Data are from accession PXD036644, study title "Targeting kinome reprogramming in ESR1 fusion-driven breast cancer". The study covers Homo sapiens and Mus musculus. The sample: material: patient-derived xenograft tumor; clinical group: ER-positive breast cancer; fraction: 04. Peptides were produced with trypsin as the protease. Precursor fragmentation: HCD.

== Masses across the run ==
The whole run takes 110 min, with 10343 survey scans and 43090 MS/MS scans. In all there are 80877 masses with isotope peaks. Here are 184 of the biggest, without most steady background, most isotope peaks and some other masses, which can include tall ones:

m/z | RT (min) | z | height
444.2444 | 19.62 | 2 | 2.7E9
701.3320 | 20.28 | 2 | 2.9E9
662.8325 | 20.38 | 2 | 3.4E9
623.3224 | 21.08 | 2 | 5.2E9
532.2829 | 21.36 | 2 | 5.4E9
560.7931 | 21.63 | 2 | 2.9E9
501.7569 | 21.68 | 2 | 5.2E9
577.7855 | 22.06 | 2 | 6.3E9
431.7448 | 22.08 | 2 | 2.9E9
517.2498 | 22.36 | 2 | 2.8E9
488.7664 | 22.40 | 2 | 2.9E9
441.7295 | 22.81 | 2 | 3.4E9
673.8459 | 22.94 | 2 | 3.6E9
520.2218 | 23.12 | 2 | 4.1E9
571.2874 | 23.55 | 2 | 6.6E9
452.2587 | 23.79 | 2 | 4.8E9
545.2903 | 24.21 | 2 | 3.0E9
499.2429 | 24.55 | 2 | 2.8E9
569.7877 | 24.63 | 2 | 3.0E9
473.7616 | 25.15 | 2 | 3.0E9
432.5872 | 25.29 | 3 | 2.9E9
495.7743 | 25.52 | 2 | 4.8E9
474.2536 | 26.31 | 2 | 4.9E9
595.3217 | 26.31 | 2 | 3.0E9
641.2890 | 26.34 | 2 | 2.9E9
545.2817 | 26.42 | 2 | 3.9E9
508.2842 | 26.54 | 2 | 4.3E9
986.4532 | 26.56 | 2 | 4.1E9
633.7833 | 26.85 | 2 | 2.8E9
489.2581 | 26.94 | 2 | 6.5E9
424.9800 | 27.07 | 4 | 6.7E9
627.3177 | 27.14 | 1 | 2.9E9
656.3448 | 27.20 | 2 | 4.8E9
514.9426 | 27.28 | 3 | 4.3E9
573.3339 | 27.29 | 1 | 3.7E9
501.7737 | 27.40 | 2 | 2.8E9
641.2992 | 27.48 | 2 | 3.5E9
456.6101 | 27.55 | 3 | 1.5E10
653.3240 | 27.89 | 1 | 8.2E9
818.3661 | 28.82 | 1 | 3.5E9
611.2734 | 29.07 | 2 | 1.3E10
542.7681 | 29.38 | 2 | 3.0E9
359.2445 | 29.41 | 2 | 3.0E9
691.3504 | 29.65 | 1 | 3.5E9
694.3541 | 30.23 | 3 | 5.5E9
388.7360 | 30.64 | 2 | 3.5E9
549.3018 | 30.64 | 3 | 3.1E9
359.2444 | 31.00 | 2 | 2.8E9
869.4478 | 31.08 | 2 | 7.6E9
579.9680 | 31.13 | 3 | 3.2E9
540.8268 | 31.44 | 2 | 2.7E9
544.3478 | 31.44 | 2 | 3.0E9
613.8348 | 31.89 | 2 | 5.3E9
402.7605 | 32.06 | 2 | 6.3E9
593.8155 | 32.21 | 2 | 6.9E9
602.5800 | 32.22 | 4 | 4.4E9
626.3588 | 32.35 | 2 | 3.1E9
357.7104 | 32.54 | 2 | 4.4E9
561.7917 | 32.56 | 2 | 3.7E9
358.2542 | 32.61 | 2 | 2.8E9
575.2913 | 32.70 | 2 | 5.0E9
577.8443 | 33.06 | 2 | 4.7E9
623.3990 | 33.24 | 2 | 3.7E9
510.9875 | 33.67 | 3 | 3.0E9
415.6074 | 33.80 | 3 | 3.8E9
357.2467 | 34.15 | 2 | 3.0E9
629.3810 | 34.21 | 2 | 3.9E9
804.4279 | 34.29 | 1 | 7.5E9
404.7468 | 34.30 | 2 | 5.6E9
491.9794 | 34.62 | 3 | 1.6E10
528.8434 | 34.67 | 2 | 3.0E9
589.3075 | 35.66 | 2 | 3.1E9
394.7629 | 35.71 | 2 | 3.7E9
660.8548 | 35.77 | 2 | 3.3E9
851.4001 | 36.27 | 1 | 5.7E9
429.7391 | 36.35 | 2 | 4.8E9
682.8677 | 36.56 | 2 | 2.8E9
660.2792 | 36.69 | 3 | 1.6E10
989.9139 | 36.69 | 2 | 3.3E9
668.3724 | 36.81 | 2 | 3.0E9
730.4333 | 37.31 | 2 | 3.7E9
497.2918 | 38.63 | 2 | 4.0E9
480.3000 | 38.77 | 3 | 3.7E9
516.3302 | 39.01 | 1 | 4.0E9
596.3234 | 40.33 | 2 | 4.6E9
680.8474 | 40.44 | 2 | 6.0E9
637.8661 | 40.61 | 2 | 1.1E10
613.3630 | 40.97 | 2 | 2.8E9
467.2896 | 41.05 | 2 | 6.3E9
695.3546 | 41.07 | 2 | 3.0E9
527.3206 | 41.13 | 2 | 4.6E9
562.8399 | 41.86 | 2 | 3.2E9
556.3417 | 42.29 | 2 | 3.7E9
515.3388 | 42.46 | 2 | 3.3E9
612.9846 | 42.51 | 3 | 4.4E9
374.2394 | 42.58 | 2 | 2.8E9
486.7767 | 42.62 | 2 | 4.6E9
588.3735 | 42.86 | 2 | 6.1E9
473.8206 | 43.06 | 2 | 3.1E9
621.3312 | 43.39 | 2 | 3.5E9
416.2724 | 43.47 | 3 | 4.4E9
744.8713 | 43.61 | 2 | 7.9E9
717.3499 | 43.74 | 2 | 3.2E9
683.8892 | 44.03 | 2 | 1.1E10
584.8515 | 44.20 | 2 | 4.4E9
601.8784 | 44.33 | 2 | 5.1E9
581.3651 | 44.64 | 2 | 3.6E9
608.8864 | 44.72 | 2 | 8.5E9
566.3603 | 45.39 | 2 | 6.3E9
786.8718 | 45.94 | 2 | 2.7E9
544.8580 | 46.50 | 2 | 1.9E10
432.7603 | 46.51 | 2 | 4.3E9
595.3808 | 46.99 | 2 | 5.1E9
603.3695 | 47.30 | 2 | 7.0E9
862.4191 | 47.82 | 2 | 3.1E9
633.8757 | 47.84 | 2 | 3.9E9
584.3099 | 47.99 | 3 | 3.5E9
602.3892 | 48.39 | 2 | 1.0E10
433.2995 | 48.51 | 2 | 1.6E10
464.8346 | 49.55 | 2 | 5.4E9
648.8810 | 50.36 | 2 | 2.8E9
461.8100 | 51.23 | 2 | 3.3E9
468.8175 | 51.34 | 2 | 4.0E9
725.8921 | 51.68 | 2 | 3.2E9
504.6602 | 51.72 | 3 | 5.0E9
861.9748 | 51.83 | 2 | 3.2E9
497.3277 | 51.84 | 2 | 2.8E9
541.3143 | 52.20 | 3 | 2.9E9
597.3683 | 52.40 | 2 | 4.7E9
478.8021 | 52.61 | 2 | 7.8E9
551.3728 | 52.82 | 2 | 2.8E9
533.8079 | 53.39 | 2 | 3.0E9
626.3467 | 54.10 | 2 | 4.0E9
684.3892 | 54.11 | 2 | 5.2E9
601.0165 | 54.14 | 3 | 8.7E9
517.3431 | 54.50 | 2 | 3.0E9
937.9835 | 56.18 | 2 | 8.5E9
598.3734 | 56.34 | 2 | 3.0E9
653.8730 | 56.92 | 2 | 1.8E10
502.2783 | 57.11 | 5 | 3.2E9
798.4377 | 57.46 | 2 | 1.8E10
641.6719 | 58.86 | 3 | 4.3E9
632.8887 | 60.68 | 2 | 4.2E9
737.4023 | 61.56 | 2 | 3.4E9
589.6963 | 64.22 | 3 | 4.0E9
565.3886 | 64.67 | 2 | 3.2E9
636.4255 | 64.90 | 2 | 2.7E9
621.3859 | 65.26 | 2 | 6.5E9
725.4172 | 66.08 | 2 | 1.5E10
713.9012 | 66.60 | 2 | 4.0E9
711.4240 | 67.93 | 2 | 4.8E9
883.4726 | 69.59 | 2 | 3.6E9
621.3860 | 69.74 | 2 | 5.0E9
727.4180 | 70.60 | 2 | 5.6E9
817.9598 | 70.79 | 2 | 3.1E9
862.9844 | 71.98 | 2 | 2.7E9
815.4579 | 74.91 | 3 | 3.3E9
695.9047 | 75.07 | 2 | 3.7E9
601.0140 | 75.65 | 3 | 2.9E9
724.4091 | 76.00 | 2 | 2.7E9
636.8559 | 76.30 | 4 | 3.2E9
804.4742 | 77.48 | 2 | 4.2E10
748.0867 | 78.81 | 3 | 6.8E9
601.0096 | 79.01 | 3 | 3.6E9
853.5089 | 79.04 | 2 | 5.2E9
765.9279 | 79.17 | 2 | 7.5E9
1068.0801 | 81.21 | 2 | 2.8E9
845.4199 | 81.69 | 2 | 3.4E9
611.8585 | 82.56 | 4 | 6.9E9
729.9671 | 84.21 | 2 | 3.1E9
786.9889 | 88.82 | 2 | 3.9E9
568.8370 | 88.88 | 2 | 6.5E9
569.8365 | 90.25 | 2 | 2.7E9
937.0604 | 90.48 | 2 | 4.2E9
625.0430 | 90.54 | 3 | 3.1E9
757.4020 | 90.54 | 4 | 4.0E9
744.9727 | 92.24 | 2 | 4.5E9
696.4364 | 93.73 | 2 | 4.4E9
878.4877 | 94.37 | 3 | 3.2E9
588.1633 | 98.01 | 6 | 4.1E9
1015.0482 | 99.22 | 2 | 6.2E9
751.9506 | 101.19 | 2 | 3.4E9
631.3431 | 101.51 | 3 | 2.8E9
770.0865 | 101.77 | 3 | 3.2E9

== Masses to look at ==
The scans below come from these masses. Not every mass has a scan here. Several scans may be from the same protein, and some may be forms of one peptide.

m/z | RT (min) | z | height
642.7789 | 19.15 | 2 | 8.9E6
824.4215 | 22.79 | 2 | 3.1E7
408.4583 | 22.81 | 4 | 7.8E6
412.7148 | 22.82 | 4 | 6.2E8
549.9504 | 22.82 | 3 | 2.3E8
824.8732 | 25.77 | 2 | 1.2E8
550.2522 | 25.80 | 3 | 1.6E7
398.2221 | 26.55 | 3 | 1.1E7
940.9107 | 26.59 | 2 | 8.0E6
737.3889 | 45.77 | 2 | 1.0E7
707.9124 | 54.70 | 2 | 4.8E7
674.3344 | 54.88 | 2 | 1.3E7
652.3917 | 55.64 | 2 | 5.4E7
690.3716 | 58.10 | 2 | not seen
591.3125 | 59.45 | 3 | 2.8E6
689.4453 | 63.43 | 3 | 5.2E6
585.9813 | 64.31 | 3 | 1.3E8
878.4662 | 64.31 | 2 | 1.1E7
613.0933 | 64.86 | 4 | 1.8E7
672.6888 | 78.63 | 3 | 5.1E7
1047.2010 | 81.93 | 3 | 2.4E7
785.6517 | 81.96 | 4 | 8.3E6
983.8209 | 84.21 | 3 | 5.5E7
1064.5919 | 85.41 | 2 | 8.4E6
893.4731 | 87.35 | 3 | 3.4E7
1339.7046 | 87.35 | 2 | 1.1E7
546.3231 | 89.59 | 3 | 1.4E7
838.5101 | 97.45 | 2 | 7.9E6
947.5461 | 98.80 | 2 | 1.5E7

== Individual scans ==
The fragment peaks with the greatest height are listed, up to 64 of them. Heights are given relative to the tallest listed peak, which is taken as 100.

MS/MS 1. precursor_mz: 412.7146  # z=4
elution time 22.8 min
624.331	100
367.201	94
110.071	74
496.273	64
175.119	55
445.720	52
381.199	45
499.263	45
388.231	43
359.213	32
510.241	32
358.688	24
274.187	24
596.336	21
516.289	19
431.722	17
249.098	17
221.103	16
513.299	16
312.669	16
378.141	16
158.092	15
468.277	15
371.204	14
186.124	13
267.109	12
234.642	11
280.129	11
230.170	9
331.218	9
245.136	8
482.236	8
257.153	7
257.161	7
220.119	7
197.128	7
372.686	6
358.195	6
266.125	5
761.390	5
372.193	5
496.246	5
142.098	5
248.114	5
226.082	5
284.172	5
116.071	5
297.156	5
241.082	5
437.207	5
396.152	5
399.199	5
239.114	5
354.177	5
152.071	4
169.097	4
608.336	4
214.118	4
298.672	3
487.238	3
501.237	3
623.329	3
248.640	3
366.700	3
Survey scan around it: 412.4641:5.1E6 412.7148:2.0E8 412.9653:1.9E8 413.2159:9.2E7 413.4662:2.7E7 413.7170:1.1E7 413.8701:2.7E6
Candidate peptides:
1) [TMT6plex]-EHQHEEIQNVR, probability 0.99
Peak annotations: 624.331 [b3], 110.071 [immonium H], 496.273 [b2], 175.119 [y1], 445.720 [b5^2], 381.199 [b4^2], 499.263 [y4-17], 388.231 [y3], 359.213 [b1], 510.241 [b6^2], 274.187 [y2], 596.336 [a3], 516.289 [y4], 249.098 [int(HE-18)], 312.669 [b3^2], 378.141 [int(HEE-18)], 158.092 [y1-17], 468.277 [a2], 371.204 [y3-17], 186.124 [int(NV-28)], 267.109 [int(HE)], 230.170 [intact tag], 331.218 [a1], 257.161 [y2-17], 372.686 [b4-17^2], 266.125 [int(HQ)], 761.390 [b4], 372.193 [b4-18^2], 437.207 [b5-17^2], 396.152 [int(HEE)], 239.114 [int(HE-28)], 214.118 [int(NV)], 501.237 [b6-18^2], 248.640 [b2^2]

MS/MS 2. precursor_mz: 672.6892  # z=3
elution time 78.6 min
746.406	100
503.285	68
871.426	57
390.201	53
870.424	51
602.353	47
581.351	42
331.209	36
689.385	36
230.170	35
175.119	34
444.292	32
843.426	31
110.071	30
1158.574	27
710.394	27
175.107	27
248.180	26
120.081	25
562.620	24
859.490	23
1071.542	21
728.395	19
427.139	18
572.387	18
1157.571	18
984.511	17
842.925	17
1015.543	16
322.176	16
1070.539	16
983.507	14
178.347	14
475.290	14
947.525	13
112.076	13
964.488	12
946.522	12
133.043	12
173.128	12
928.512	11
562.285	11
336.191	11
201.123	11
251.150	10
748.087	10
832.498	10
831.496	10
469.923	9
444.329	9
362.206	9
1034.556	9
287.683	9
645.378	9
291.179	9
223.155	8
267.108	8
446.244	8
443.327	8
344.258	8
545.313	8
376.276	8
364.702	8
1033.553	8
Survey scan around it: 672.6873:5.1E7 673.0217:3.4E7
Candidate peptides:
1) [TMT6plex]-C[Carbamidomethyl]LVSGLSSLC[Carbamidomethyl]EHLGVR, probability 0.99
Peak annotations: 746.406 [b5], 503.285 [b2], 390.201 [b1], 870.424 [y7], 602.353 [b3], 581.351 [y5], 331.209 [y3], 689.385 [b4], 230.170 [intact tag], 175.119 [y1], 444.292 [y4], 843.426 [b13^2], 110.071 [immonium H], 710.394 [y6], 859.490 [b6], 1071.542 [y9 13C], 728.395 [b5-18], 427.139 [int(C[Carbamidomethyl]EH)], 1157.571 [y10], 984.511 [y8 13C], 1015.543 [b8-18], 1070.539 [y9], 983.507 [y8], 475.290 [a2], 947.525 [b7 13C], 946.522 [b7], 133.043 [immonium C(cam)], 173.128 [int(LS-28)], 928.512 [b7-18], 201.123 [int(LS)], 251.150 [int(HL)], 832.498 [a6 13C], 831.496 [a6], 362.206 [a1], 1034.556 [b8 13C], 291.179 [y5^2], 223.155 [int(HL-28)], 267.108 [int(EH)], 1033.553 [b8]

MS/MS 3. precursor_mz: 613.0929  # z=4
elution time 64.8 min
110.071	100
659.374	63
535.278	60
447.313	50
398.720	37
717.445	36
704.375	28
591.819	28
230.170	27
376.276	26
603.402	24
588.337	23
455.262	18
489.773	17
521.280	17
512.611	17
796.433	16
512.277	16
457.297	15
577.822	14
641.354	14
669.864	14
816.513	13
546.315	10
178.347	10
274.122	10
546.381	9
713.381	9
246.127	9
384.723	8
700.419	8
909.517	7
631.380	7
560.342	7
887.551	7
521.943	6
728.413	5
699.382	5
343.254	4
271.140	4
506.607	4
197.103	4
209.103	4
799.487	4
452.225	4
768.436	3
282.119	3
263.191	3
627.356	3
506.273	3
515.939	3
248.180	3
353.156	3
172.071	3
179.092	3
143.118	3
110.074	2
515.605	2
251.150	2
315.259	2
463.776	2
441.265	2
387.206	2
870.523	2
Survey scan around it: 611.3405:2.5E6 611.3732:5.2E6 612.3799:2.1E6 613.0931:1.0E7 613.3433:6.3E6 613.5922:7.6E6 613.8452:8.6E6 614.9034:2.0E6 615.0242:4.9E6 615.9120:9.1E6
Candidate peptides:
1) [TMT6plex]-INMAHLC[Carbamidomethyl]IVGSHAVNGVAK[TMT6plex], probability 0.99
Peak annotations: 110.071 [immonium H], 659.374 [b4], 535.278 [b7^2], 447.313 [y2], 398.720 [b5^2], 717.445 [y5], 704.375 [b11-18^2], 591.819 [b8^2], 230.170 [intact tag], 376.276 [y1], 603.402 [y4], 588.337 [b3], 455.262 [b6^2], 796.433 [b5], 457.297 [b2], 641.354 [b9^2], 669.864 [b10^2], 816.513 [y6], 274.122 [int(LC[Carbamidomethyl])], 546.381 [y3], 713.381 [b11^2], 246.127 [int(LC[Carbamidomethyl]-28)], 700.419 [y5-17], 909.517 [b6], 631.380 [a4], 560.342 [a3], 887.551 [y7], 343.254 [b1], 271.140 [int(VNG)], 209.103 [int(AH)], 799.487 [y6-17], 768.436 [a5], 282.119 [int(GSH)], 353.156 [int(GSHA)], 172.071 [int(NG)], 251.150 [int(HL)], 315.259 [a1], 387.206 [int(LC[Carbamidomethyl]I)], 870.523 [y7-17]

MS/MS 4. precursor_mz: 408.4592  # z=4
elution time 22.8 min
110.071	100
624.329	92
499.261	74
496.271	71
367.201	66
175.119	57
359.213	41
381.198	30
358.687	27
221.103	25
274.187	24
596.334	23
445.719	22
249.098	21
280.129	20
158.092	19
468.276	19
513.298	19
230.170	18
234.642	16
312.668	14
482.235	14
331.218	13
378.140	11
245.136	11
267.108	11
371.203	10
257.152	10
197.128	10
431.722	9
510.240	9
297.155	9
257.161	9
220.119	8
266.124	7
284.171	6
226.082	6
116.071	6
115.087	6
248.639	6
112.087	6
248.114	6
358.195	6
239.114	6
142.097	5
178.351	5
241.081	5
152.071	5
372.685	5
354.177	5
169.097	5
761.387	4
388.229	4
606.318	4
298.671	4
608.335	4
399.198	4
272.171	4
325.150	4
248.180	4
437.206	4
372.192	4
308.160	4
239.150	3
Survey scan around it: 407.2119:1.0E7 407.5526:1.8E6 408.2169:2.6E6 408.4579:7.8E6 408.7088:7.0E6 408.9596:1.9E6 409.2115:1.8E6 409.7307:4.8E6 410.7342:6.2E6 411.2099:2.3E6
Compared with scan 1, this peptide measures about 17.02 Da lighter. Recurring here: scan 1's b3, b3^2, b4, b4^2, b5^2, b6^2, y1 and y2. Moved by the same mass: that scan's y3 to 371.203, y4 to 499.261.
Candidate peptides:
1) [TMT6plex]-EHQHEEIQN[Ammonia-loss]VR, probability 0.70
Peak annotations: 110.071 [immonium H], 624.329 [b3], 499.261 [y4], 496.271 [b2], 175.119 [y1], 359.213 [b1], 381.198 [b4^2], 274.187 [y2], 596.334 [a3], 445.719 [b5^2], 249.098 [int(HE-18)], 158.092 [y1-17], 468.276 [a2], 230.170 [intact tag], 312.668 [b3^2], 482.235 [y4-17], 331.218 [a1], 267.108 [int(HE)], 371.203 [y3], 510.240 [b6^2], 257.161 [y2-17], 266.124 [int(HQ)], 226.082 [int(QN[Ammonia-loss])], 248.639 [b2^2], 112.087 [immonium R-17], 239.114 [int(HE-28)], 372.685 [b4-17^2], 354.177 [y3-17], 761.387 [b4], 606.318 [b3-18], 325.150 [int(QN[Ammonia-loss]V)], 437.206 [b5-17^2], 372.192 [b4-18^2]

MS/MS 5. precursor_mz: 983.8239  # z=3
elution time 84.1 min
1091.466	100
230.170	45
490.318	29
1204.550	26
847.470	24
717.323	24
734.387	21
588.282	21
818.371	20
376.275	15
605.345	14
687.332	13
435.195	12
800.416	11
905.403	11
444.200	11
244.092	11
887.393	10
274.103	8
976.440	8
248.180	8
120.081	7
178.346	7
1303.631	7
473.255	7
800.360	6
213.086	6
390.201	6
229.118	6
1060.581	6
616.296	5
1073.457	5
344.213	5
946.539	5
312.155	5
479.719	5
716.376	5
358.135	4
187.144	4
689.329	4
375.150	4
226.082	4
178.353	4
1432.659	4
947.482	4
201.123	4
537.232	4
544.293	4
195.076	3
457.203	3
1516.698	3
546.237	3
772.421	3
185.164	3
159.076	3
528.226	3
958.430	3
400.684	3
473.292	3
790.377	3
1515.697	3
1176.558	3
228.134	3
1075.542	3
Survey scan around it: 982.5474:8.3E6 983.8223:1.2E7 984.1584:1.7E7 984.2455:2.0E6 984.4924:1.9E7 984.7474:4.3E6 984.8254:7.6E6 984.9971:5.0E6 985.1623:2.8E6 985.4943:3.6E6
Candidate peptides:
1) [TMT6plex]-NEDETSADLVETINENVIEDNK[TMT6plex], probability 0.99
Peak annotations: 1091.466 [b8], 230.170 [intact tag], 490.318 [y2], 1204.550 [b9], 847.470 [y5], 717.323 [b4], 734.387 [y4], 588.282 [b3], 818.371 [b5], 376.275 [y1], 605.345 [y3], 905.403 [b6], 244.092 [int(NE)], 887.393 [b6-18], 274.103 [int(SAD)], 976.440 [b7], 473.255 [b2], 800.360 [b5-18], 229.118 [int(DL)], 1060.581 [y7], 1073.457 [b8-18], 344.213 [b1], 946.539 [y6], 716.376 [y4-18], 358.135 [int(NEN)], 689.329 [a4], 375.150 [int(TSAD)], 226.082 [int(NE-18)], 1432.659 [b11], 201.123 [int(DL-28)], 457.203 [int(NENV)], 1516.698 [b12-18 13C], 159.076 [int(SA)], 958.430 [b7-18], 473.292 [y2-17], 790.377 [a5], 1515.697 [b12-18], 1176.558 [a9], 228.134 [int(IN)]

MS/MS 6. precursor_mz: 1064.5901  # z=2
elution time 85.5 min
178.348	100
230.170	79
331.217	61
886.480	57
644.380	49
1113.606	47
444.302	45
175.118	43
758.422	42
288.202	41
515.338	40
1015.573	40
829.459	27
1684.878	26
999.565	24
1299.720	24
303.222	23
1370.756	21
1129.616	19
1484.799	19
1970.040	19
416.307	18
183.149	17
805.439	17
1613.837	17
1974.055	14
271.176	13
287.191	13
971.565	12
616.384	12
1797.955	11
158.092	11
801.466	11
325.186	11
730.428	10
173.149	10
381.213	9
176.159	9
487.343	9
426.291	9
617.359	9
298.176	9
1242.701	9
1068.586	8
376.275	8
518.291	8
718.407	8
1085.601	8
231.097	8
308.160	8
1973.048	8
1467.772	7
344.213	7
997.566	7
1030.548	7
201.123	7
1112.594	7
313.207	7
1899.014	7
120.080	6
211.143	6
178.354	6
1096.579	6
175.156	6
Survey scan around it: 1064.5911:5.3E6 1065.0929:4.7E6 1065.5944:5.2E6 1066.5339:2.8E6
Candidate peptides:
1) [TMT6plex]-TLAENAGLNPISTVTELR, probability 0.99
Peak annotations: 230.170 [intact tag], 331.217 [b1], 886.480 [b7], 644.380 [b4], 1113.606 [b9], 444.302 [b2], 175.118 [y1], 758.422 [b5], 288.202 [y2], 515.338 [b3], 1015.573 [y9], 829.459 [b6], 1684.878 [y16], 999.565 [b8], 1299.720 [y12], 303.222 [a1], 1370.756 [y13], 1129.616 [y10], 1484.799 [y14], 416.307 [a2], 183.149 [int(PI-28)], 805.439 [y7], 1613.837 [y15], 271.176 [y2-17], 971.565 [a8], 616.384 [a4], 1797.955 [y17], 158.092 [y1-17], 801.466 [a6], 325.186 [int(LNP)], 730.428 [a5], 487.343 [a3], 426.291 [b2-18], 617.359 [y5], 298.176 [int(PIS)], 1242.701 [y11], 518.291 [y4], 718.407 [y6], 231.097 [int(TE)], 1467.772 [y14-17], 997.566 [y9-18], 201.123 [int(IS)], 1112.594 [y10-17], 211.143 [int(PI)], 1096.579 [b9-17]

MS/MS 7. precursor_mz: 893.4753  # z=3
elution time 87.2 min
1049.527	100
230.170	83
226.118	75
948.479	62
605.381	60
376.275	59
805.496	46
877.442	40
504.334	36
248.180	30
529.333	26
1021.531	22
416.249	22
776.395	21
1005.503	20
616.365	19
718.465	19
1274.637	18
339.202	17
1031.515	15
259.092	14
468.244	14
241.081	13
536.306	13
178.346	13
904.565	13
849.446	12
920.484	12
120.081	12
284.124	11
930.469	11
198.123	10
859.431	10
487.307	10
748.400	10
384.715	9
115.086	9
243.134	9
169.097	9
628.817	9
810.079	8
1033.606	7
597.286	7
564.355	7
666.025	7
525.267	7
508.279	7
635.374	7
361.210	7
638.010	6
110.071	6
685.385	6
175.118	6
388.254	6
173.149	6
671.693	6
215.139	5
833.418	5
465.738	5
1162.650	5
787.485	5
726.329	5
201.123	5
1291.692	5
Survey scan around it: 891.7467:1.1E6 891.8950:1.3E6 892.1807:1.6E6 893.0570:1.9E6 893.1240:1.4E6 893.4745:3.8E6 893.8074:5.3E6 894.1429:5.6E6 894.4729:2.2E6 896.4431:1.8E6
Candidate peptides:
1) [TMT6plex]-WLSC[Carbamidomethyl]TATPQIEEEVSLTQK[TMT6plex], probability 0.99
Peak annotations: 1049.527 [b7], 230.170 [intact tag], 226.118 [int(PQ)], 948.479 [b6], 605.381 [y3], 376.275 [y1], 805.496 [y5], 877.442 [b5], 504.334 [y2], 529.333 [b2], 1021.531 [a7], 416.249 [b1], 776.395 [b4], 616.365 [b3], 718.465 [y4], 1274.637 [b9], 339.202 [int(PQI)], 1031.515 [b7-18], 259.092 [int(EE)], 468.244 [int(PQIE)], 241.081 [int(EE-18)], 904.565 [y6], 849.446 [a5], 920.484 [a6], 930.469 [b6-18], 198.123 [int(PQ-28)], 859.431 [b5-18], 487.307 [y2-17], 748.400 [a4], 243.134 [int(IE)], 1033.606 [y7], 597.286 [int(PQIEE)], 388.254 [a1], 215.139 [int(LT)], 1162.650 [y8], 787.485 [y5-18], 726.329 [int(PQIEEE)], 201.123 [int(LS)], 1291.692 [y9]

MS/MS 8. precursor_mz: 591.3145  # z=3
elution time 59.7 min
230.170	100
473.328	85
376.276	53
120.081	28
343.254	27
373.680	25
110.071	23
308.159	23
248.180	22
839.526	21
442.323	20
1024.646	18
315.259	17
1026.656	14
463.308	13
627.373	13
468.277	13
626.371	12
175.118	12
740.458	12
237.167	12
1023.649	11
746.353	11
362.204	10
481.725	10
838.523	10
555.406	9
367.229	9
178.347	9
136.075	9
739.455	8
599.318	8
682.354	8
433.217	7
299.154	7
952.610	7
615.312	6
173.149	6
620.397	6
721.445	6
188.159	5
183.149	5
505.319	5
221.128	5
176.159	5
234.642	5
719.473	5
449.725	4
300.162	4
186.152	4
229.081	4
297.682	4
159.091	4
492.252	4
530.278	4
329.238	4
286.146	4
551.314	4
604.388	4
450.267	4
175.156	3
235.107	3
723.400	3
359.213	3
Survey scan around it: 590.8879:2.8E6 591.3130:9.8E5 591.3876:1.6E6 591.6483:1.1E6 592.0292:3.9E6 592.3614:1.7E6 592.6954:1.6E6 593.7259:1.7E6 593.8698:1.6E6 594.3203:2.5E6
Candidate peptides:
1) [TMT6plex]-HTM[Oxidation]MFSATFPK[TMT6plex], probability 0.55
2) [TMT6plex]-HTMM[Oxidation]FSATFPK[TMT6plex], probability 0.45
The peaks do not settle the modification site.
Peak annotations, assuming the first: 230.170 [intact tag], 473.328 [y2], 376.276 [y1], 120.081 [immonium F], 373.680 [b4^2], 110.071 [immonium H], 308.159 [b3^2], 468.277 [b2], 237.167 [y2^2], 746.353 [b4], 481.725 [b6-18^2], 367.229 [b1], 682.354 [b4-64], 299.154 [b3-18^2], 615.312 [b3], 620.397 [y3], 721.445 [y4], 234.642 [b2^2], 551.314 [b3-64], 450.267 [b2-18]

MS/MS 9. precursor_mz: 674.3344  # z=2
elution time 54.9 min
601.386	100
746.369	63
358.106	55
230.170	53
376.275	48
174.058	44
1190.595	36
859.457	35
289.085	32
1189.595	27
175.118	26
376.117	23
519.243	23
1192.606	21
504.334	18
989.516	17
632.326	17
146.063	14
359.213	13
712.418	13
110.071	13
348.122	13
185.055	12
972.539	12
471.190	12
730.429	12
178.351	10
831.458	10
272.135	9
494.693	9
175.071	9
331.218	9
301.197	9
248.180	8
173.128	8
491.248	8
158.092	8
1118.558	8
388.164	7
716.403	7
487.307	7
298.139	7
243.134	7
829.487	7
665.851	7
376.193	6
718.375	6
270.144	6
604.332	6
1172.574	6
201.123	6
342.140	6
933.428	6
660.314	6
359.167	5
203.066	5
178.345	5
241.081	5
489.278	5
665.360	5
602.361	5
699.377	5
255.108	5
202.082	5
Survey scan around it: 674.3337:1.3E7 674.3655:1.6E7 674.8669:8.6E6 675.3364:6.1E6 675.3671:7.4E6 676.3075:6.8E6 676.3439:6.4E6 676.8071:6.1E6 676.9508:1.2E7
Candidate peptides:
1) [Acetyl]-MDSLEEPQK[TMT6plex], probability 0.99
Peak annotations: 601.386 [y3], 358.106 [b3-18], 230.170 [intact tag], 376.275 [y1], 174.058 [b1], 289.085 [b2], 376.117 [b3], 504.334 [y2], 146.063 [a1], 712.418 [y4-18], 348.122 [a3], 185.055 [int(DS-18)], 471.190 [b4-18], 730.429 [y4], 175.071 [int(DS-28)], 173.128 [int(SL-28)], 487.307 [y2-17], 243.134 [int(LE)], 201.123 [int(SL)], 203.066 [int(DS)]
Probable co-eluting peptide: [TMT6plex]-EC[Carbamidomethyl]LNLLSNR [z=2] - 175.118 [y1], 376.193 [y3], 489.278 [y4], 519.243 [b2], 602.361 [y5], 632.326 [b3], 716.403 [y6], 746.369 [b4], 829.487 [y7], 859.457 [b5], 972.539 [b6], 989.516 [y8]

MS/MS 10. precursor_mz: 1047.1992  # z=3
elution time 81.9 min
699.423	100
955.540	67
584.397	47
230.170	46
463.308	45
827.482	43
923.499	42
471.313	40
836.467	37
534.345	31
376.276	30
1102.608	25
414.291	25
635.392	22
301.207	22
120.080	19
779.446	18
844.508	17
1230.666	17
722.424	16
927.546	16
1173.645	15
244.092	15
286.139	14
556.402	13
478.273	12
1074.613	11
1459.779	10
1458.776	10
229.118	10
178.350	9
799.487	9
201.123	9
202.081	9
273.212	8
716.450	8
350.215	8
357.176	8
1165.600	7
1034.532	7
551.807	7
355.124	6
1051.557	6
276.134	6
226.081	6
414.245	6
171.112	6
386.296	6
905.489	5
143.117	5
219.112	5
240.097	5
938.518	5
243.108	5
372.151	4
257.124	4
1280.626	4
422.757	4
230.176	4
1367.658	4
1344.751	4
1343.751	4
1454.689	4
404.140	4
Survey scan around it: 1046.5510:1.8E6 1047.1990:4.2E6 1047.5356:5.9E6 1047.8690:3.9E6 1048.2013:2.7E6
Candidate peptides:
1) [TMT6plex]-ALGLDQQFAGLDLNSSDNQSGGSTASK[TMT6plex], probability 0.99
Peak annotations: 699.423 [b5], 955.540 [b7], 584.397 [b4], 230.170 [intact tag], 463.308 [y2], 827.482 [b6], 923.499 [y8], 471.313 [b3], 836.467 [y7], 534.345 [y3], 376.276 [y1], 1102.608 [b8], 414.291 [b2], 635.392 [y4], 301.207 [b1], 120.080 [immonium F], 779.446 [y6], 1230.666 [b10], 722.424 [y5], 927.546 [a7], 1173.645 [b9], 244.092 [int(DQ)], 286.139 [int(GLD)], 556.402 [a4], 1074.613 [a8], 1459.779 [b12 13C], 1458.776 [b12], 229.118 [int(LD)], 799.487 [a6], 201.123 [int(LD-28)], 202.081 [int(NS)], 273.212 [a1], 357.176 [int(LDQ)], 1165.600 [y10], 1034.532 [y9-17], 1051.557 [y9], 276.134 [int(QF)], 171.112 [int(LG)], 386.296 [a2], 905.489 [y8-18], 143.117 [int(LG-28)], 219.112 [int(FA)], 938.518 [b7-17], 243.108 [int(NQ)], 372.151 [int(DQQ)], 257.124 [int(QQ)], 1280.626 [y11], 1367.658 [y12], 1344.751 [b11 13C], 1343.751 [b11], 1454.689 [y13], 404.140 [int(NSSD)]

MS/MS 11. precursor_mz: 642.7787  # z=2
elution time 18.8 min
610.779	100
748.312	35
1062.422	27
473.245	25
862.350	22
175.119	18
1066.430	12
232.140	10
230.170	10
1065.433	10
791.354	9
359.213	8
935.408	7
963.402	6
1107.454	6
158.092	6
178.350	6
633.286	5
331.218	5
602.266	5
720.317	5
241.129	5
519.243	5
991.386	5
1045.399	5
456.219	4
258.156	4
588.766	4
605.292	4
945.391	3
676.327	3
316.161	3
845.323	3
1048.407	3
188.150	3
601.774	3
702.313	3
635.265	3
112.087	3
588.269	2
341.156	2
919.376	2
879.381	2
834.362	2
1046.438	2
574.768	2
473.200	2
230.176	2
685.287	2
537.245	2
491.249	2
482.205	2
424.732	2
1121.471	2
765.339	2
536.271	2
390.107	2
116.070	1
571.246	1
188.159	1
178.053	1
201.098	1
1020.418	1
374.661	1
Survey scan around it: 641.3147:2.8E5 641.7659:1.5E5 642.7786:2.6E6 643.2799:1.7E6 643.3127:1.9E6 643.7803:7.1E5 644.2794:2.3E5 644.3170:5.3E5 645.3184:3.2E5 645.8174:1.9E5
Candidate peptides:
1) [TMT6plex]-EC[Carbamidomethyl]NDNTM[Oxidation]R, probability 0.99
Peak annotations: 610.779 [precursor-64^2], 748.312 [b4], 473.245 [y4-64], 862.350 [b5], 175.119 [y1], 230.170 [intact tag], 359.213 [b1], 935.408 [a6], 963.402 [b6], 158.092 [y1-17], 633.286 [b3], 331.218 [a1], 720.317 [a4], 519.243 [b2], 258.156 [y2-64], 605.292 [a3], 945.391 [b6-18], 845.323 [b5-17], 702.313 [y6-64], 112.087 [immonium R-17], 588.269 [y5-64], 834.362 [a5], 1046.438 [b7-64], 537.245 [y4], 491.249 [a2], 390.107 [int(C[Carbamidomethyl]ND)]

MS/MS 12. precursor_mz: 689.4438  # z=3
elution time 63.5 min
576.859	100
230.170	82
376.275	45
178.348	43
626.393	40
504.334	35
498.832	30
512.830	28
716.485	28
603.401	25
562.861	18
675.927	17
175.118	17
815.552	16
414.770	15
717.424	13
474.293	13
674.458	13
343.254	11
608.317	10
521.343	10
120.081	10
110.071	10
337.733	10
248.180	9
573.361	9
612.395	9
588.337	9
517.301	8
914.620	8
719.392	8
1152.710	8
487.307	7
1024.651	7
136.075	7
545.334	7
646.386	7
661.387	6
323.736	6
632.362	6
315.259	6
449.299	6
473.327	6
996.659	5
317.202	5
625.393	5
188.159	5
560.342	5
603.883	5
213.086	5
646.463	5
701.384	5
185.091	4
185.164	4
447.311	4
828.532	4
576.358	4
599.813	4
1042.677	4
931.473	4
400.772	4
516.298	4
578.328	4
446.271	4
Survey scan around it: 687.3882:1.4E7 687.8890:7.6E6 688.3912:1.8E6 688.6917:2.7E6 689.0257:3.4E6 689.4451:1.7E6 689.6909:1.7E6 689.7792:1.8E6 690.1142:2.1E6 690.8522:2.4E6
Candidate peptides:
1) [TMT6plex]-SK[TMT6plex]PGPVQVVLVQK[TMT6plex], probability 0.99
Peak annotations: 576.859 [b7^2], 230.170 [intact tag], 376.275 [y1], 626.393 [b8^2], 504.334 [y2], 512.830 [b6^2], 716.485 [y4], 603.401 [y3], 562.861 [y8-17^2], 675.927 [b9^2], 815.552 [y5], 414.770 [b4^2], 674.458 [b2], 337.733 [b2^2], 914.620 [y6], 1152.710 [b7], 487.307 [y2-17], 1024.651 [b6], 449.299 [y6-17^2], 996.659 [a6], 317.202 [b1], 646.463 [a2], 828.532 [b4], 1042.677 [y7], 578.328 [int(PGPVQV)]

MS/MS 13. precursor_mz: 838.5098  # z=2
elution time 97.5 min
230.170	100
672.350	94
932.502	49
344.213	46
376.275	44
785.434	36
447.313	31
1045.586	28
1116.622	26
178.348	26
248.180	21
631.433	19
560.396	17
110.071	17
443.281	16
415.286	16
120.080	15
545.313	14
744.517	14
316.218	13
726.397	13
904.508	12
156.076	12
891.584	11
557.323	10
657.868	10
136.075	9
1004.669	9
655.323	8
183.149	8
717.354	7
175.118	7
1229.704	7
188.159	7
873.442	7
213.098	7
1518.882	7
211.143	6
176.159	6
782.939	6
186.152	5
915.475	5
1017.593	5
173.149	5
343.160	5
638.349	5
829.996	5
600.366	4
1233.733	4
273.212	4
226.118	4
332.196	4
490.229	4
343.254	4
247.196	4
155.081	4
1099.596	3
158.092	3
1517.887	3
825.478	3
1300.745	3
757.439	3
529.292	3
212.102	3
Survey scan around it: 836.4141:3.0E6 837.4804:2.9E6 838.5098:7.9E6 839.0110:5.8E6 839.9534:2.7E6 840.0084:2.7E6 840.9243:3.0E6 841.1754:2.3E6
Candidate peptides:
1) [TMT6plex]-NVNDLFLAIAK[TMT6plex], probability 0.99
Peak annotations: 230.170 [intact tag], 672.350 [b4], 932.502 [b6], 344.213 [b1], 376.275 [y1], 785.434 [b5], 447.313 [y2], 1045.586 [b7], 1116.622 [b8], 631.433 [y4], 560.396 [y3], 443.281 [b2], 415.286 [a2], 120.080 [immonium F], 744.517 [y5], 316.218 [a1], 904.508 [a6], 891.584 [y6], 557.323 [b3], 1004.669 [y7], 655.323 [b4-17], 1229.704 [b9], 915.475 [b6-17], 1017.593 [a7], 343.160 [int(NDL)], 829.996 [precursor-17^2], 1233.733 [y9], 332.196 [int(FLA)], 490.229 [int(NDLF)], 1099.596 [b8-17], 1300.745 [b10], 757.439 [a5]

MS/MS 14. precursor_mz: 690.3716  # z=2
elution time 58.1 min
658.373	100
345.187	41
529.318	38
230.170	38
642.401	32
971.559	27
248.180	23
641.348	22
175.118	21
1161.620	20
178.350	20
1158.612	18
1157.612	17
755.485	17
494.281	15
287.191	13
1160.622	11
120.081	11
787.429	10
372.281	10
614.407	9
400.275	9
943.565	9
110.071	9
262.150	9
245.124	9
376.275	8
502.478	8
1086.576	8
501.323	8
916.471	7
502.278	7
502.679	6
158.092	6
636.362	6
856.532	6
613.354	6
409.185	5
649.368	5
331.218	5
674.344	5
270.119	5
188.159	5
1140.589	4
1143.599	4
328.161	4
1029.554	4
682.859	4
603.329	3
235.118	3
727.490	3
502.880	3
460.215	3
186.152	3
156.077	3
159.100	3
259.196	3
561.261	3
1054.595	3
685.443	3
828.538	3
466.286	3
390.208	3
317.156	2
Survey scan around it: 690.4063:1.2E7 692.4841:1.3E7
Candidate peptides:
1) [TMT6plex]-GIEILTDM[Oxidation]SR, probability 0.50
2) [TMT6plex]-GLEILTDM[Oxidation]SR, probability 0.50
Mass alone cannot separate the I and L versions.
Peak annotations, assuming the first: 658.373 [precursor-64^2], 345.187 [y3-64], 529.318 [b3], 230.170 [intact tag], 642.401 [b4], 971.559 [b7], 175.118 [y1], 755.485 [b5], 287.191 [b1], 787.429 [y7-64], 372.281 [a2], 614.407 [a4], 400.275 [b2], 943.565 [a7], 262.150 [y2], 245.124 [y2-17], 501.323 [a3], 916.471 [y8-64], 158.092 [y1-17], 856.532 [b6], 409.185 [y3], 674.344 [y6-64], 1029.554 [y9-64], 727.490 [a5], 460.215 [y4-64], 259.196 [a1], 561.261 [y5-64], 1054.595 [b8-64], 828.538 [a6]

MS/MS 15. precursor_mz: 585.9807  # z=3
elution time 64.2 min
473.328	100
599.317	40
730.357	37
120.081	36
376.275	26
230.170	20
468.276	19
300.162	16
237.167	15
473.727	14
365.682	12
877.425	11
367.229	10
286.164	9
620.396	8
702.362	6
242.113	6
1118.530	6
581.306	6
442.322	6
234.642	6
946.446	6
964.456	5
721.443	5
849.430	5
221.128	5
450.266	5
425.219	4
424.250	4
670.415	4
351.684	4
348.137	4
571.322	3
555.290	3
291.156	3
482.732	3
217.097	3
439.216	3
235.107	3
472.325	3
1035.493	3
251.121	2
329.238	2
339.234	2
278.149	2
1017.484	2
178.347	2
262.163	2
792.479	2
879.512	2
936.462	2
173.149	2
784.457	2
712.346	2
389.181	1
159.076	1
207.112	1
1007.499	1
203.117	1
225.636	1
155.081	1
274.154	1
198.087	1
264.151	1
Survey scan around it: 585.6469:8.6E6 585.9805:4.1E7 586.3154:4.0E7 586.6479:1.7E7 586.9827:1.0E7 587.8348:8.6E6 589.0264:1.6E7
Candidate peptides:
1) [TMT6plex]-HTMMFSATFPK[TMT6plex], probability 0.99
Peak annotations: 473.328 [y2], 599.317 [b3], 730.357 [b4], 120.081 [immonium F], 376.275 [y1], 230.170 [intact tag], 468.276 [b2], 300.162 [b3^2], 237.167 [y2^2], 473.727 [b6-18^2], 365.682 [b4^2], 877.425 [b5], 367.229 [b1], 620.396 [y3], 702.362 [a4], 1118.530 [b8-18], 581.306 [b3-18], 234.642 [b2^2], 946.446 [b6-18], 964.456 [b6], 721.443 [y4], 849.430 [a5], 450.266 [b2-18], 571.322 [a3], 291.156 [b3-18^2], 482.732 [b6^2], 217.097 [int(FS-18)], 439.216 [b5^2], 235.107 [int(FS)], 1035.493 [b7], 339.234 [a1], 1017.484 [b7-18], 792.479 [y5], 879.512 [y6], 936.462 [a6], 712.346 [b4-18], 159.076 [int(SA)], 207.112 [int(FS-28)], 1007.499 [a7], 225.636 [b2-18^2]

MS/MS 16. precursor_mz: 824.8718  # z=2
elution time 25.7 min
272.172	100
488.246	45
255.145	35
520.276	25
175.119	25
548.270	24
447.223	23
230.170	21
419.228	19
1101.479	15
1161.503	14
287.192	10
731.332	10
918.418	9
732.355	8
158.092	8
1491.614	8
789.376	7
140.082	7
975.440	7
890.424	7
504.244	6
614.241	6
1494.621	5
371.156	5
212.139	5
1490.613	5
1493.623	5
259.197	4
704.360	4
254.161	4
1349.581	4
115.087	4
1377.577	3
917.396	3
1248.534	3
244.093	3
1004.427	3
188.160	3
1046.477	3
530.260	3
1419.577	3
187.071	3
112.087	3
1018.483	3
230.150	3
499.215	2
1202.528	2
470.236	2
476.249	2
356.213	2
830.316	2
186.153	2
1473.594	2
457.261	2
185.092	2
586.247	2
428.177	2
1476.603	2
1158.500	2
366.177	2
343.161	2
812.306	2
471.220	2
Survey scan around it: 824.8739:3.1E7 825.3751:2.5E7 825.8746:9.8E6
Candidate peptides:
1) [TMT6plex]-GC[Carbamidomethyl]TPSGEGADSEPR, probability 0.99
Peak annotations: 272.172 [y2], 488.246 [y4], 255.145 [y2-17], 520.276 [a3], 175.119 [y1], 548.270 [b3], 447.223 [b2], 230.170 [intact tag], 419.228 [a2], 1101.479 [y11], 1161.503 [b10], 287.192 [b1], 731.332 [y7], 918.418 [b7], 732.355 [b5], 158.092 [y1-17], 789.376 [b6], 975.440 [b8], 890.424 [a7], 371.156 [int(PSGE)], 259.197 [a1], 704.360 [a5], 254.161 [y2-18], 1349.581 [a12], 1377.577 [b12], 917.396 [y9], 1248.534 [b11], 244.093 [int(GEG)], 1004.427 [y10], 1046.477 [b9], 530.260 [b3-18], 187.071 [int(GE)], 112.087 [immonium R-17], 1018.483 [a9], 499.215 [int(PSGEGA)], 1202.528 [y12], 470.236 [y4-18], 185.092 [int(PS)], 586.247 [y5-17], 428.177 [int(PSGEG)], 343.161 [int(TPSG)], 471.220 [y4-17]

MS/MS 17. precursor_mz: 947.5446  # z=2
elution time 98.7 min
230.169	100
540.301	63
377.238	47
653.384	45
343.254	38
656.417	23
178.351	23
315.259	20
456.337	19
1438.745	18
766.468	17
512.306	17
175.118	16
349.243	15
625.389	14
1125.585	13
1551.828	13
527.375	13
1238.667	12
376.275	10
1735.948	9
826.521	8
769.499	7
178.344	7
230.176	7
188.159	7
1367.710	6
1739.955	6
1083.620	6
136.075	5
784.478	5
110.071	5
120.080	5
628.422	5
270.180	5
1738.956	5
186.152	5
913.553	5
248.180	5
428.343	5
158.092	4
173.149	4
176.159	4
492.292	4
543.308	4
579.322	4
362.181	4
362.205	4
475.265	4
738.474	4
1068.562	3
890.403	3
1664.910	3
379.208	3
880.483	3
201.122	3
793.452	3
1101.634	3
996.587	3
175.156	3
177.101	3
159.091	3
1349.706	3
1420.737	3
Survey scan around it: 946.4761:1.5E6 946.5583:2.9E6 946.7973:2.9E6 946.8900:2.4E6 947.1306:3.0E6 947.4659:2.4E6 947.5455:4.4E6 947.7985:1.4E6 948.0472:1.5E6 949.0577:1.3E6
Candidate peptides:
1) [TMT6plex]-LIAELGSTSITSLGFR, probability 0.99
Peak annotations: 230.169 [intact tag], 343.254 [b1], 656.417 [b4], 315.259 [a1], 456.337 [b2], 1438.745 [y14], 175.118 [y1], 1125.585 [y11], 1551.828 [y15], 527.375 [b3], 1238.667 [y12], 826.521 [b6], 769.499 [b5], 1367.710 [y13], 1083.620 [b9-18], 120.080 [immonium F], 628.422 [a4], 913.553 [b7], 428.343 [a2], 158.092 [y1-17], 492.292 [y4], 579.322 [y5], 362.181 [y3-17], 475.265 [y4-17], 1068.562 [y10], 379.208 [y3], 880.483 [y8], 793.452 [y7], 1101.634 [b9], 996.587 [b8-18], 1349.706 [y13-18], 1420.737 [y14-18]

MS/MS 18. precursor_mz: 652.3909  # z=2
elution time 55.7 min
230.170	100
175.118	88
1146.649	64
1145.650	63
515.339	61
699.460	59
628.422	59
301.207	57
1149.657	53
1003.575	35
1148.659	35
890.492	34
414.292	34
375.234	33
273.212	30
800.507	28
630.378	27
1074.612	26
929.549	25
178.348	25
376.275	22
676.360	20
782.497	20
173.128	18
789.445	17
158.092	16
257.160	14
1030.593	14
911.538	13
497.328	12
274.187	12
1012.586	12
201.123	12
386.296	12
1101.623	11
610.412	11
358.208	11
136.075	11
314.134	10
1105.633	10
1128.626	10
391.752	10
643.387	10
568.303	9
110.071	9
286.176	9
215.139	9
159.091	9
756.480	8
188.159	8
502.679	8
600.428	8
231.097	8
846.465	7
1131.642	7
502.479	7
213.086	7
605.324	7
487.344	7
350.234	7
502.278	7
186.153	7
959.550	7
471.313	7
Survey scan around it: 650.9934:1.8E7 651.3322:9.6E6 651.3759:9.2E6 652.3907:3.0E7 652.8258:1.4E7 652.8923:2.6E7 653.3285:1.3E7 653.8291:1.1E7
Candidate peptides:
1) [TMT6plex]-ALTLATETVR, probability 0.99
Peak annotations: 230.170 [intact tag], 175.118 [y1], 515.339 [b3], 699.460 [b5], 628.422 [b4], 301.207 [b1], 1003.575 [y9], 890.492 [y8], 414.292 [b2], 375.234 [y3], 273.212 [a1], 800.507 [b6], 929.549 [b7], 676.360 [y6], 782.497 [b6-18], 173.128 [int(TV-28)], 789.445 [y7], 158.092 [y1-17], 257.160 [y2-17], 1030.593 [b8], 911.538 [b7-18], 497.328 [b3-18], 274.187 [y2], 1012.586 [b8-18], 201.123 [int(TV)], 386.296 [a2], 610.412 [b4-18], 358.208 [y3-17], 643.387 [precursor-18^2], 286.176 [int(TLA)], 215.139 [int(LT)], 600.428 [a4], 231.097 [int(TE)], 213.086 [int(TE-18)], 605.324 [y5], 487.344 [a3]

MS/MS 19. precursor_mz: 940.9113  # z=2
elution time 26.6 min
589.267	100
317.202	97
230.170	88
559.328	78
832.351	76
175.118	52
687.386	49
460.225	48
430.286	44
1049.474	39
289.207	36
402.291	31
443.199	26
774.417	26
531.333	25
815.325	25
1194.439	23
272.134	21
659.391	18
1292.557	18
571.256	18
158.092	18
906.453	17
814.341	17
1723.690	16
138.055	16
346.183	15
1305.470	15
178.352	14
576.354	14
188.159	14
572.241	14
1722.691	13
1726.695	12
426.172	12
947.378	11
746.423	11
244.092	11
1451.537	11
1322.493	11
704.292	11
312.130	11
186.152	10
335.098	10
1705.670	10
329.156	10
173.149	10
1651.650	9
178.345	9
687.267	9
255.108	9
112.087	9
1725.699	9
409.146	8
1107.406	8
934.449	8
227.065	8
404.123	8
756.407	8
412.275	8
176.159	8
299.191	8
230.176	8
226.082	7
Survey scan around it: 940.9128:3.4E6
Candidate peptides:
1) [TMT6plex]-SIEQSC[Carbamidomethyl]DQDENGNR, probability 0.99
Peak annotations: 589.267 [y5], 317.202 [b1], 230.170 [intact tag], 559.328 [b3], 832.351 [y7], 175.118 [y1], 687.386 [b4], 460.225 [y4], 430.286 [b2], 1049.474 [b7], 289.207 [a1], 402.291 [a2], 443.199 [y4-17], 774.417 [b5], 531.333 [a3], 815.325 [y7-17], 1194.439 [y10], 272.134 [y2-17], 659.391 [a4], 1292.557 [b9], 571.256 [y5-18], 158.092 [y1-17], 906.453 [a6], 814.341 [y7-18], 346.183 [y3], 1305.470 [y11-17], 572.241 [y5-17], 947.378 [y8], 746.423 [a5], 244.092 [int(DQ)], 1451.537 [y12], 1322.493 [y11], 704.292 [y6], 329.156 [y3-17], 687.267 [y6-17], 112.087 [immonium R-17], 1107.406 [y9], 934.449 [b6], 404.123 [int(C[Carbamidomethyl]DQ)], 756.407 [b5-18], 412.275 [b2-18]

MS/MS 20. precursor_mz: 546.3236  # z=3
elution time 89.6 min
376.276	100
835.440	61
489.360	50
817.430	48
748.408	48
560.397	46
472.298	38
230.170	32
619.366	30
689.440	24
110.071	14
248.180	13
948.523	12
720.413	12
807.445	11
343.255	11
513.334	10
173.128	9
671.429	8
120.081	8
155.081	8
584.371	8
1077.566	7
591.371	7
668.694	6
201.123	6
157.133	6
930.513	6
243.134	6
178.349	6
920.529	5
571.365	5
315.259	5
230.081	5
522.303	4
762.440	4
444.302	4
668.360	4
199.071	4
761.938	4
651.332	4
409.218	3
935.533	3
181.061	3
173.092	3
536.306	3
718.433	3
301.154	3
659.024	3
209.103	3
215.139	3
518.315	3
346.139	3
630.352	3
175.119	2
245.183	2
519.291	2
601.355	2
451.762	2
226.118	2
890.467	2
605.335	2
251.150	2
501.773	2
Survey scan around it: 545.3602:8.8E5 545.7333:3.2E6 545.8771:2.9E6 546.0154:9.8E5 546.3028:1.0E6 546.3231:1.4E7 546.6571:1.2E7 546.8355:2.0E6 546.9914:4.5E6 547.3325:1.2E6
Candidate peptides:
1) [TMT6plex]-LEFESLEALK[TMT6plex], probability 0.99
Peak annotations: 376.276 [y1], 835.440 [b5], 489.360 [y2], 817.430 [b5-18], 748.408 [b4], 560.397 [y3], 472.298 [b2], 230.170 [intact tag], 619.366 [b3], 689.440 [y4], 948.523 [b6], 720.413 [a4], 807.445 [a5], 343.255 [b1], 173.128 [int(SL-28)], 671.429 [y4-18], 120.081 [immonium F], 1077.566 [b7], 591.371 [a3], 201.123 [int(SL)], 930.513 [b6-18], 243.134 [int(LE)], 920.529 [a6], 315.259 [a1], 444.302 [a2], 215.139 [int(LE-28)], 245.183 [y2^2], 601.355 [b3-18]

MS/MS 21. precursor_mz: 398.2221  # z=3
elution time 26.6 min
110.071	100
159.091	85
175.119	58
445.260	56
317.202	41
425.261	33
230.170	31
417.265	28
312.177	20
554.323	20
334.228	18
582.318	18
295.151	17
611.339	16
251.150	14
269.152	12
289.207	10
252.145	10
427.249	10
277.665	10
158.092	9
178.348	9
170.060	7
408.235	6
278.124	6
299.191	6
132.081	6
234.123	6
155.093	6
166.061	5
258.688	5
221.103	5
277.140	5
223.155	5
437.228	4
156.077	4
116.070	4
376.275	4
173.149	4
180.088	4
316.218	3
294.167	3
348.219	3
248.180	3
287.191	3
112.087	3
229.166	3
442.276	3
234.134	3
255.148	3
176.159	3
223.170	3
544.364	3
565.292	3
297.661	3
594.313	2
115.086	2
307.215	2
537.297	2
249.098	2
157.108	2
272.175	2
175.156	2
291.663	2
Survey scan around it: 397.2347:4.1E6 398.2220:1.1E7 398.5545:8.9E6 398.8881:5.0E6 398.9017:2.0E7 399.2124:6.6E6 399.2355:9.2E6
Candidate peptides:
1) [TMT6plex]-SQHWLHR, probability 0.99
Peak annotations: 110.071 [immonium H], 159.091 [immonium W], 175.119 [y1], 445.260 [b2], 317.202 [b1], 425.261 [y3], 230.170 [intact tag], 417.265 [a2], 312.177 [y2], 554.323 [a3], 582.318 [b3], 295.151 [y2-17], 611.339 [y4], 251.150 [int(LH)], 289.207 [a1], 427.249 [b2-18], 158.092 [y1-17], 408.235 [y3-17], 223.155 [int(LH-28)], 437.228 [int(HWL)], 294.167 [y2-18], 112.087 [immonium R-17], 565.292 [b3-17], 297.661 [y4-17^2], 594.313 [y4-17], 157.108 [y1-18], 291.663 [b3^2]

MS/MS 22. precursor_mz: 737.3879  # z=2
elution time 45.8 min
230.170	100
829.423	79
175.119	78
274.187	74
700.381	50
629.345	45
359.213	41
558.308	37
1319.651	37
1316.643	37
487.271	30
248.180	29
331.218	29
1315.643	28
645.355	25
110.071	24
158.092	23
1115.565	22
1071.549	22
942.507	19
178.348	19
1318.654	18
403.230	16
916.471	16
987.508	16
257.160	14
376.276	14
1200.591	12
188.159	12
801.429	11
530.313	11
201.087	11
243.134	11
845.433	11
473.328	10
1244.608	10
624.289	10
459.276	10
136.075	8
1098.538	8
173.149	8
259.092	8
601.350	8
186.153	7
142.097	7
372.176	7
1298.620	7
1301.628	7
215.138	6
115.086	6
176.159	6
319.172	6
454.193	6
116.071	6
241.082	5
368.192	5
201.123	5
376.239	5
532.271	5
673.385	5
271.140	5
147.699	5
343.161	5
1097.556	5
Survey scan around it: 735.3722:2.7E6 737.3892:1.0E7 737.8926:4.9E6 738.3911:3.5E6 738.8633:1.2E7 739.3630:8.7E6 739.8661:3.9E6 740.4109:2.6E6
Candidate peptides:
1) [TMT6plex]-EQAAAELEEVR, probability 0.99
Peak annotations: 230.170 [intact tag], 829.423 [b6], 175.119 [y1], 274.187 [y2], 700.381 [b5], 629.345 [b4], 359.213 [b1], 558.308 [b3], 487.271 [b2], 331.218 [a1], 645.355 [y5], 158.092 [y1-17], 1115.565 [y10], 1071.549 [b8], 942.507 [b7], 403.230 [y3], 916.471 [y8], 987.508 [y9], 257.160 [y2-17], 1200.591 [b9], 801.429 [a6], 530.313 [a3], 201.087 [int(AE)], 243.134 [int(EL)], 845.433 [y7], 459.276 [a2], 1098.538 [y10-17], 259.092 [int(EE)], 601.350 [a4], 372.176 [int(ELE)], 215.138 [int(EL-28)], 241.082 [int(EE-18)], 532.271 [y4], 271.140 [int(QAA)], 343.161 [int(AAAE)], 1097.556 [y10-18]

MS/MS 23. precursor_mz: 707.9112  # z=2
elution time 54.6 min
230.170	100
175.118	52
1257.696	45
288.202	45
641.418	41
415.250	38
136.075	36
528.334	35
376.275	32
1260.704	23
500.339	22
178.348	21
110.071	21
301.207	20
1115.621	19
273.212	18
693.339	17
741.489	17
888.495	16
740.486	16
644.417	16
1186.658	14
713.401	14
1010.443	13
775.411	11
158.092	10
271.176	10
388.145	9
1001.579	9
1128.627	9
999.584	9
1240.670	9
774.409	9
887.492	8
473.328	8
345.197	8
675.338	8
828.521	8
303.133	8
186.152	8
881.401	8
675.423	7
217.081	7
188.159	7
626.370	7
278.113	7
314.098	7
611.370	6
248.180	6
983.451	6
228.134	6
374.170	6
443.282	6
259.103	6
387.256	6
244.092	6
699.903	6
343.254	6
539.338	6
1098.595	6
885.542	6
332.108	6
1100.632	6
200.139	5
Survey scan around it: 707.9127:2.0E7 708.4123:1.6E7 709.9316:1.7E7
Candidate peptides:
1) [TMT6plex]-ANILVSGNEIR, probability 0.99
Peak annotations: 230.170 [intact tag], 175.118 [y1], 288.202 [y2], 641.418 [b4], 415.250 [b2], 528.334 [b3], 500.339 [a3], 301.207 [b1], 273.212 [a1], 740.486 [b5], 158.092 [y1-17], 271.176 [y2-17], 388.145 [int(SGNE)], 774.409 [y7], 887.492 [y8], 675.338 [y6], 259.103 [int(SGN)], 387.256 [a2]

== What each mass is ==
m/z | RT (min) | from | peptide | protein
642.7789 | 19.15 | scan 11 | [TMT6plex]-EC[Carbamidomethyl]NDNTM[Oxidation]R | ANO10
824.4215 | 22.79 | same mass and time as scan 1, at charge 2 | [TMT6plex]-EHQHEEIQNVR | ATL3
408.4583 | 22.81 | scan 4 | [TMT6plex]-EHQHEEIQN[Ammonia-loss]VR (uncertain) | ATL3, if the peptide is right
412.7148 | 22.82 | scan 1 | [TMT6plex]-EHQHEEIQNVR | ATL3
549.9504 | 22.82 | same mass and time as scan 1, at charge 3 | [TMT6plex]-EHQHEEIQNVR | ATL3
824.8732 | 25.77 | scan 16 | [TMT6plex]-GC[Carbamidomethyl]TPSGEGADSEPR | GPKOW
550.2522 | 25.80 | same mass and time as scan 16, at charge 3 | [TMT6plex]-GC[Carbamidomethyl]TPSGEGADSEPR | GPKOW
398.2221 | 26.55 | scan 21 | [TMT6plex]-SQHWLHR | GPKOW
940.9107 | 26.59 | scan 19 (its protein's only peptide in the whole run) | [TMT6plex]-SIEQSC[Carbamidomethyl]DQDENGNR | Stx2 (rests on one peptide)
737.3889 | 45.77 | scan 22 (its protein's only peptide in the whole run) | [TMT6plex]-EQAAAELEEVR | CCDC149 (rests on one peptide)
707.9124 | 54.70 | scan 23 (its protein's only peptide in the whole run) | [TMT6plex]-ANILVSGNEIR | POMGNT2 (rests on one peptide)
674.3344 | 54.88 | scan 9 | [Acetyl]-MDSLEEPQK[TMT6plex] | ATF7IP
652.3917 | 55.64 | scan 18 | [TMT6plex]-ALTLATETVR | CCT4
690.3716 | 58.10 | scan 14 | [TMT6plex]-GIEILTDM[Oxidation]SR (I or L uncertain) | CCT4
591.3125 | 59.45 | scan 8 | [TMT6plex]-HTM[Oxidation]MFSATFPK[TMT6plex] (site uncertain) | DDX3X (or a close relative)
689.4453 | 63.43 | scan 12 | [TMT6plex]-SK[TMT6plex]PGPVQVVLVQK[TMT6plex] | ATL3
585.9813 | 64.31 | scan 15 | [TMT6plex]-HTMMFSATFPK[TMT6plex] | DDX3X (or a close relative)
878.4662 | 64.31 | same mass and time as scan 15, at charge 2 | [TMT6plex]-HTMMFSATFPK[TMT6plex] | DDX3X (or a close relative)
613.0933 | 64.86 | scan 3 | [TMT6plex]-INMAHLC[Carbamidomethyl]IVGSHAVNGVAK[TMT6plex] | PYGL
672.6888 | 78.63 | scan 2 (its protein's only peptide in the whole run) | [TMT6plex]-C[Carbamidomethyl]LVSGLSSLC[Carbamidomethyl]EHLGVR | SCFD2 (rests on one peptide)
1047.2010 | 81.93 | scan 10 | [TMT6plex]-ALGLDQQFAGLDLNSSDNQSGGSTASK[TMT6plex] | DDX3X
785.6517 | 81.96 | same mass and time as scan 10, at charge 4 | [TMT6plex]-ALGLDQQFAGLDLNSSDNQSGGSTASK[TMT6plex] | DDX3X
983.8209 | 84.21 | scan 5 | [TMT6plex]-NEDETSADLVETINENVIEDNK[TMT6plex] | ATF7IP
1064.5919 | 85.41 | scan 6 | [TMT6plex]-TLAENAGLNPISTVTELR | CCT4
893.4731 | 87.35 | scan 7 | [TMT6plex]-WLSC[Carbamidomethyl]TATPQIEEEVSLTQK[TMT6plex] | NUP98
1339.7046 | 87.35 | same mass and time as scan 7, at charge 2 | [TMT6plex]-WLSC[Carbamidomethyl]TATPQIEEEVSLTQK[TMT6plex] | NUP98
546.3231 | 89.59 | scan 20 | [TMT6plex]-LEFESLEALK[TMT6plex] | ANO10
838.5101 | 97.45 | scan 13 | [TMT6plex]-NVNDLFLAIAK[TMT6plex] | RAB5B
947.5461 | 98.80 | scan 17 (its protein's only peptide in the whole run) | [TMT6plex]-LIAELGSTSITSLGFR | Fam3c (rests on one peptide)

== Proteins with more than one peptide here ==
- Scans 1 and 12: 2 peptides of Atlastin-3 (ATL3, Q6DD88, Homo sapiens). These scans cover residues 22-34 and 240-250 of its 541 residues. Scan 4 may belong here too.
- Scans 5 and 9: 2 peptides of Activating transcription factor 7-interacting protein 1 (ATF7IP, Q6VMQ6, Homo sapiens). These scans cover residues 1-9 and 398-419 of its 1270 residues.
- Scans 6, 14 and 18: 3 peptides of T-complex protein 1 subunit delta (CCT4, P50991, Homo sapiens). These scans cover residues 144-153, 464-481 and 518-527 of its 539 residues.
- Scans 8, 10 and 15: 2 peptides of ATP-dependent RNA helicase DDX3X (DDX3X, O00571, Homo sapiens). These scans cover residues 9-35 and 377-387 of its 662 residues. 1 of the peptides could also come from a close relative.
- Scans 11 and 20: 2 peptides of Anoctamin-10 (ANO10, Q9NW15, Homo sapiens). These scans cover residues 91-98 and 627-636 of its 660 residues.
- Scans 16 and 21: 2 peptides of G-patch domain and KOW motifs-containing protein (GPKOW, Q92917, Homo sapiens). These scans cover residues 136-149 and 354-360 of its 476 residues.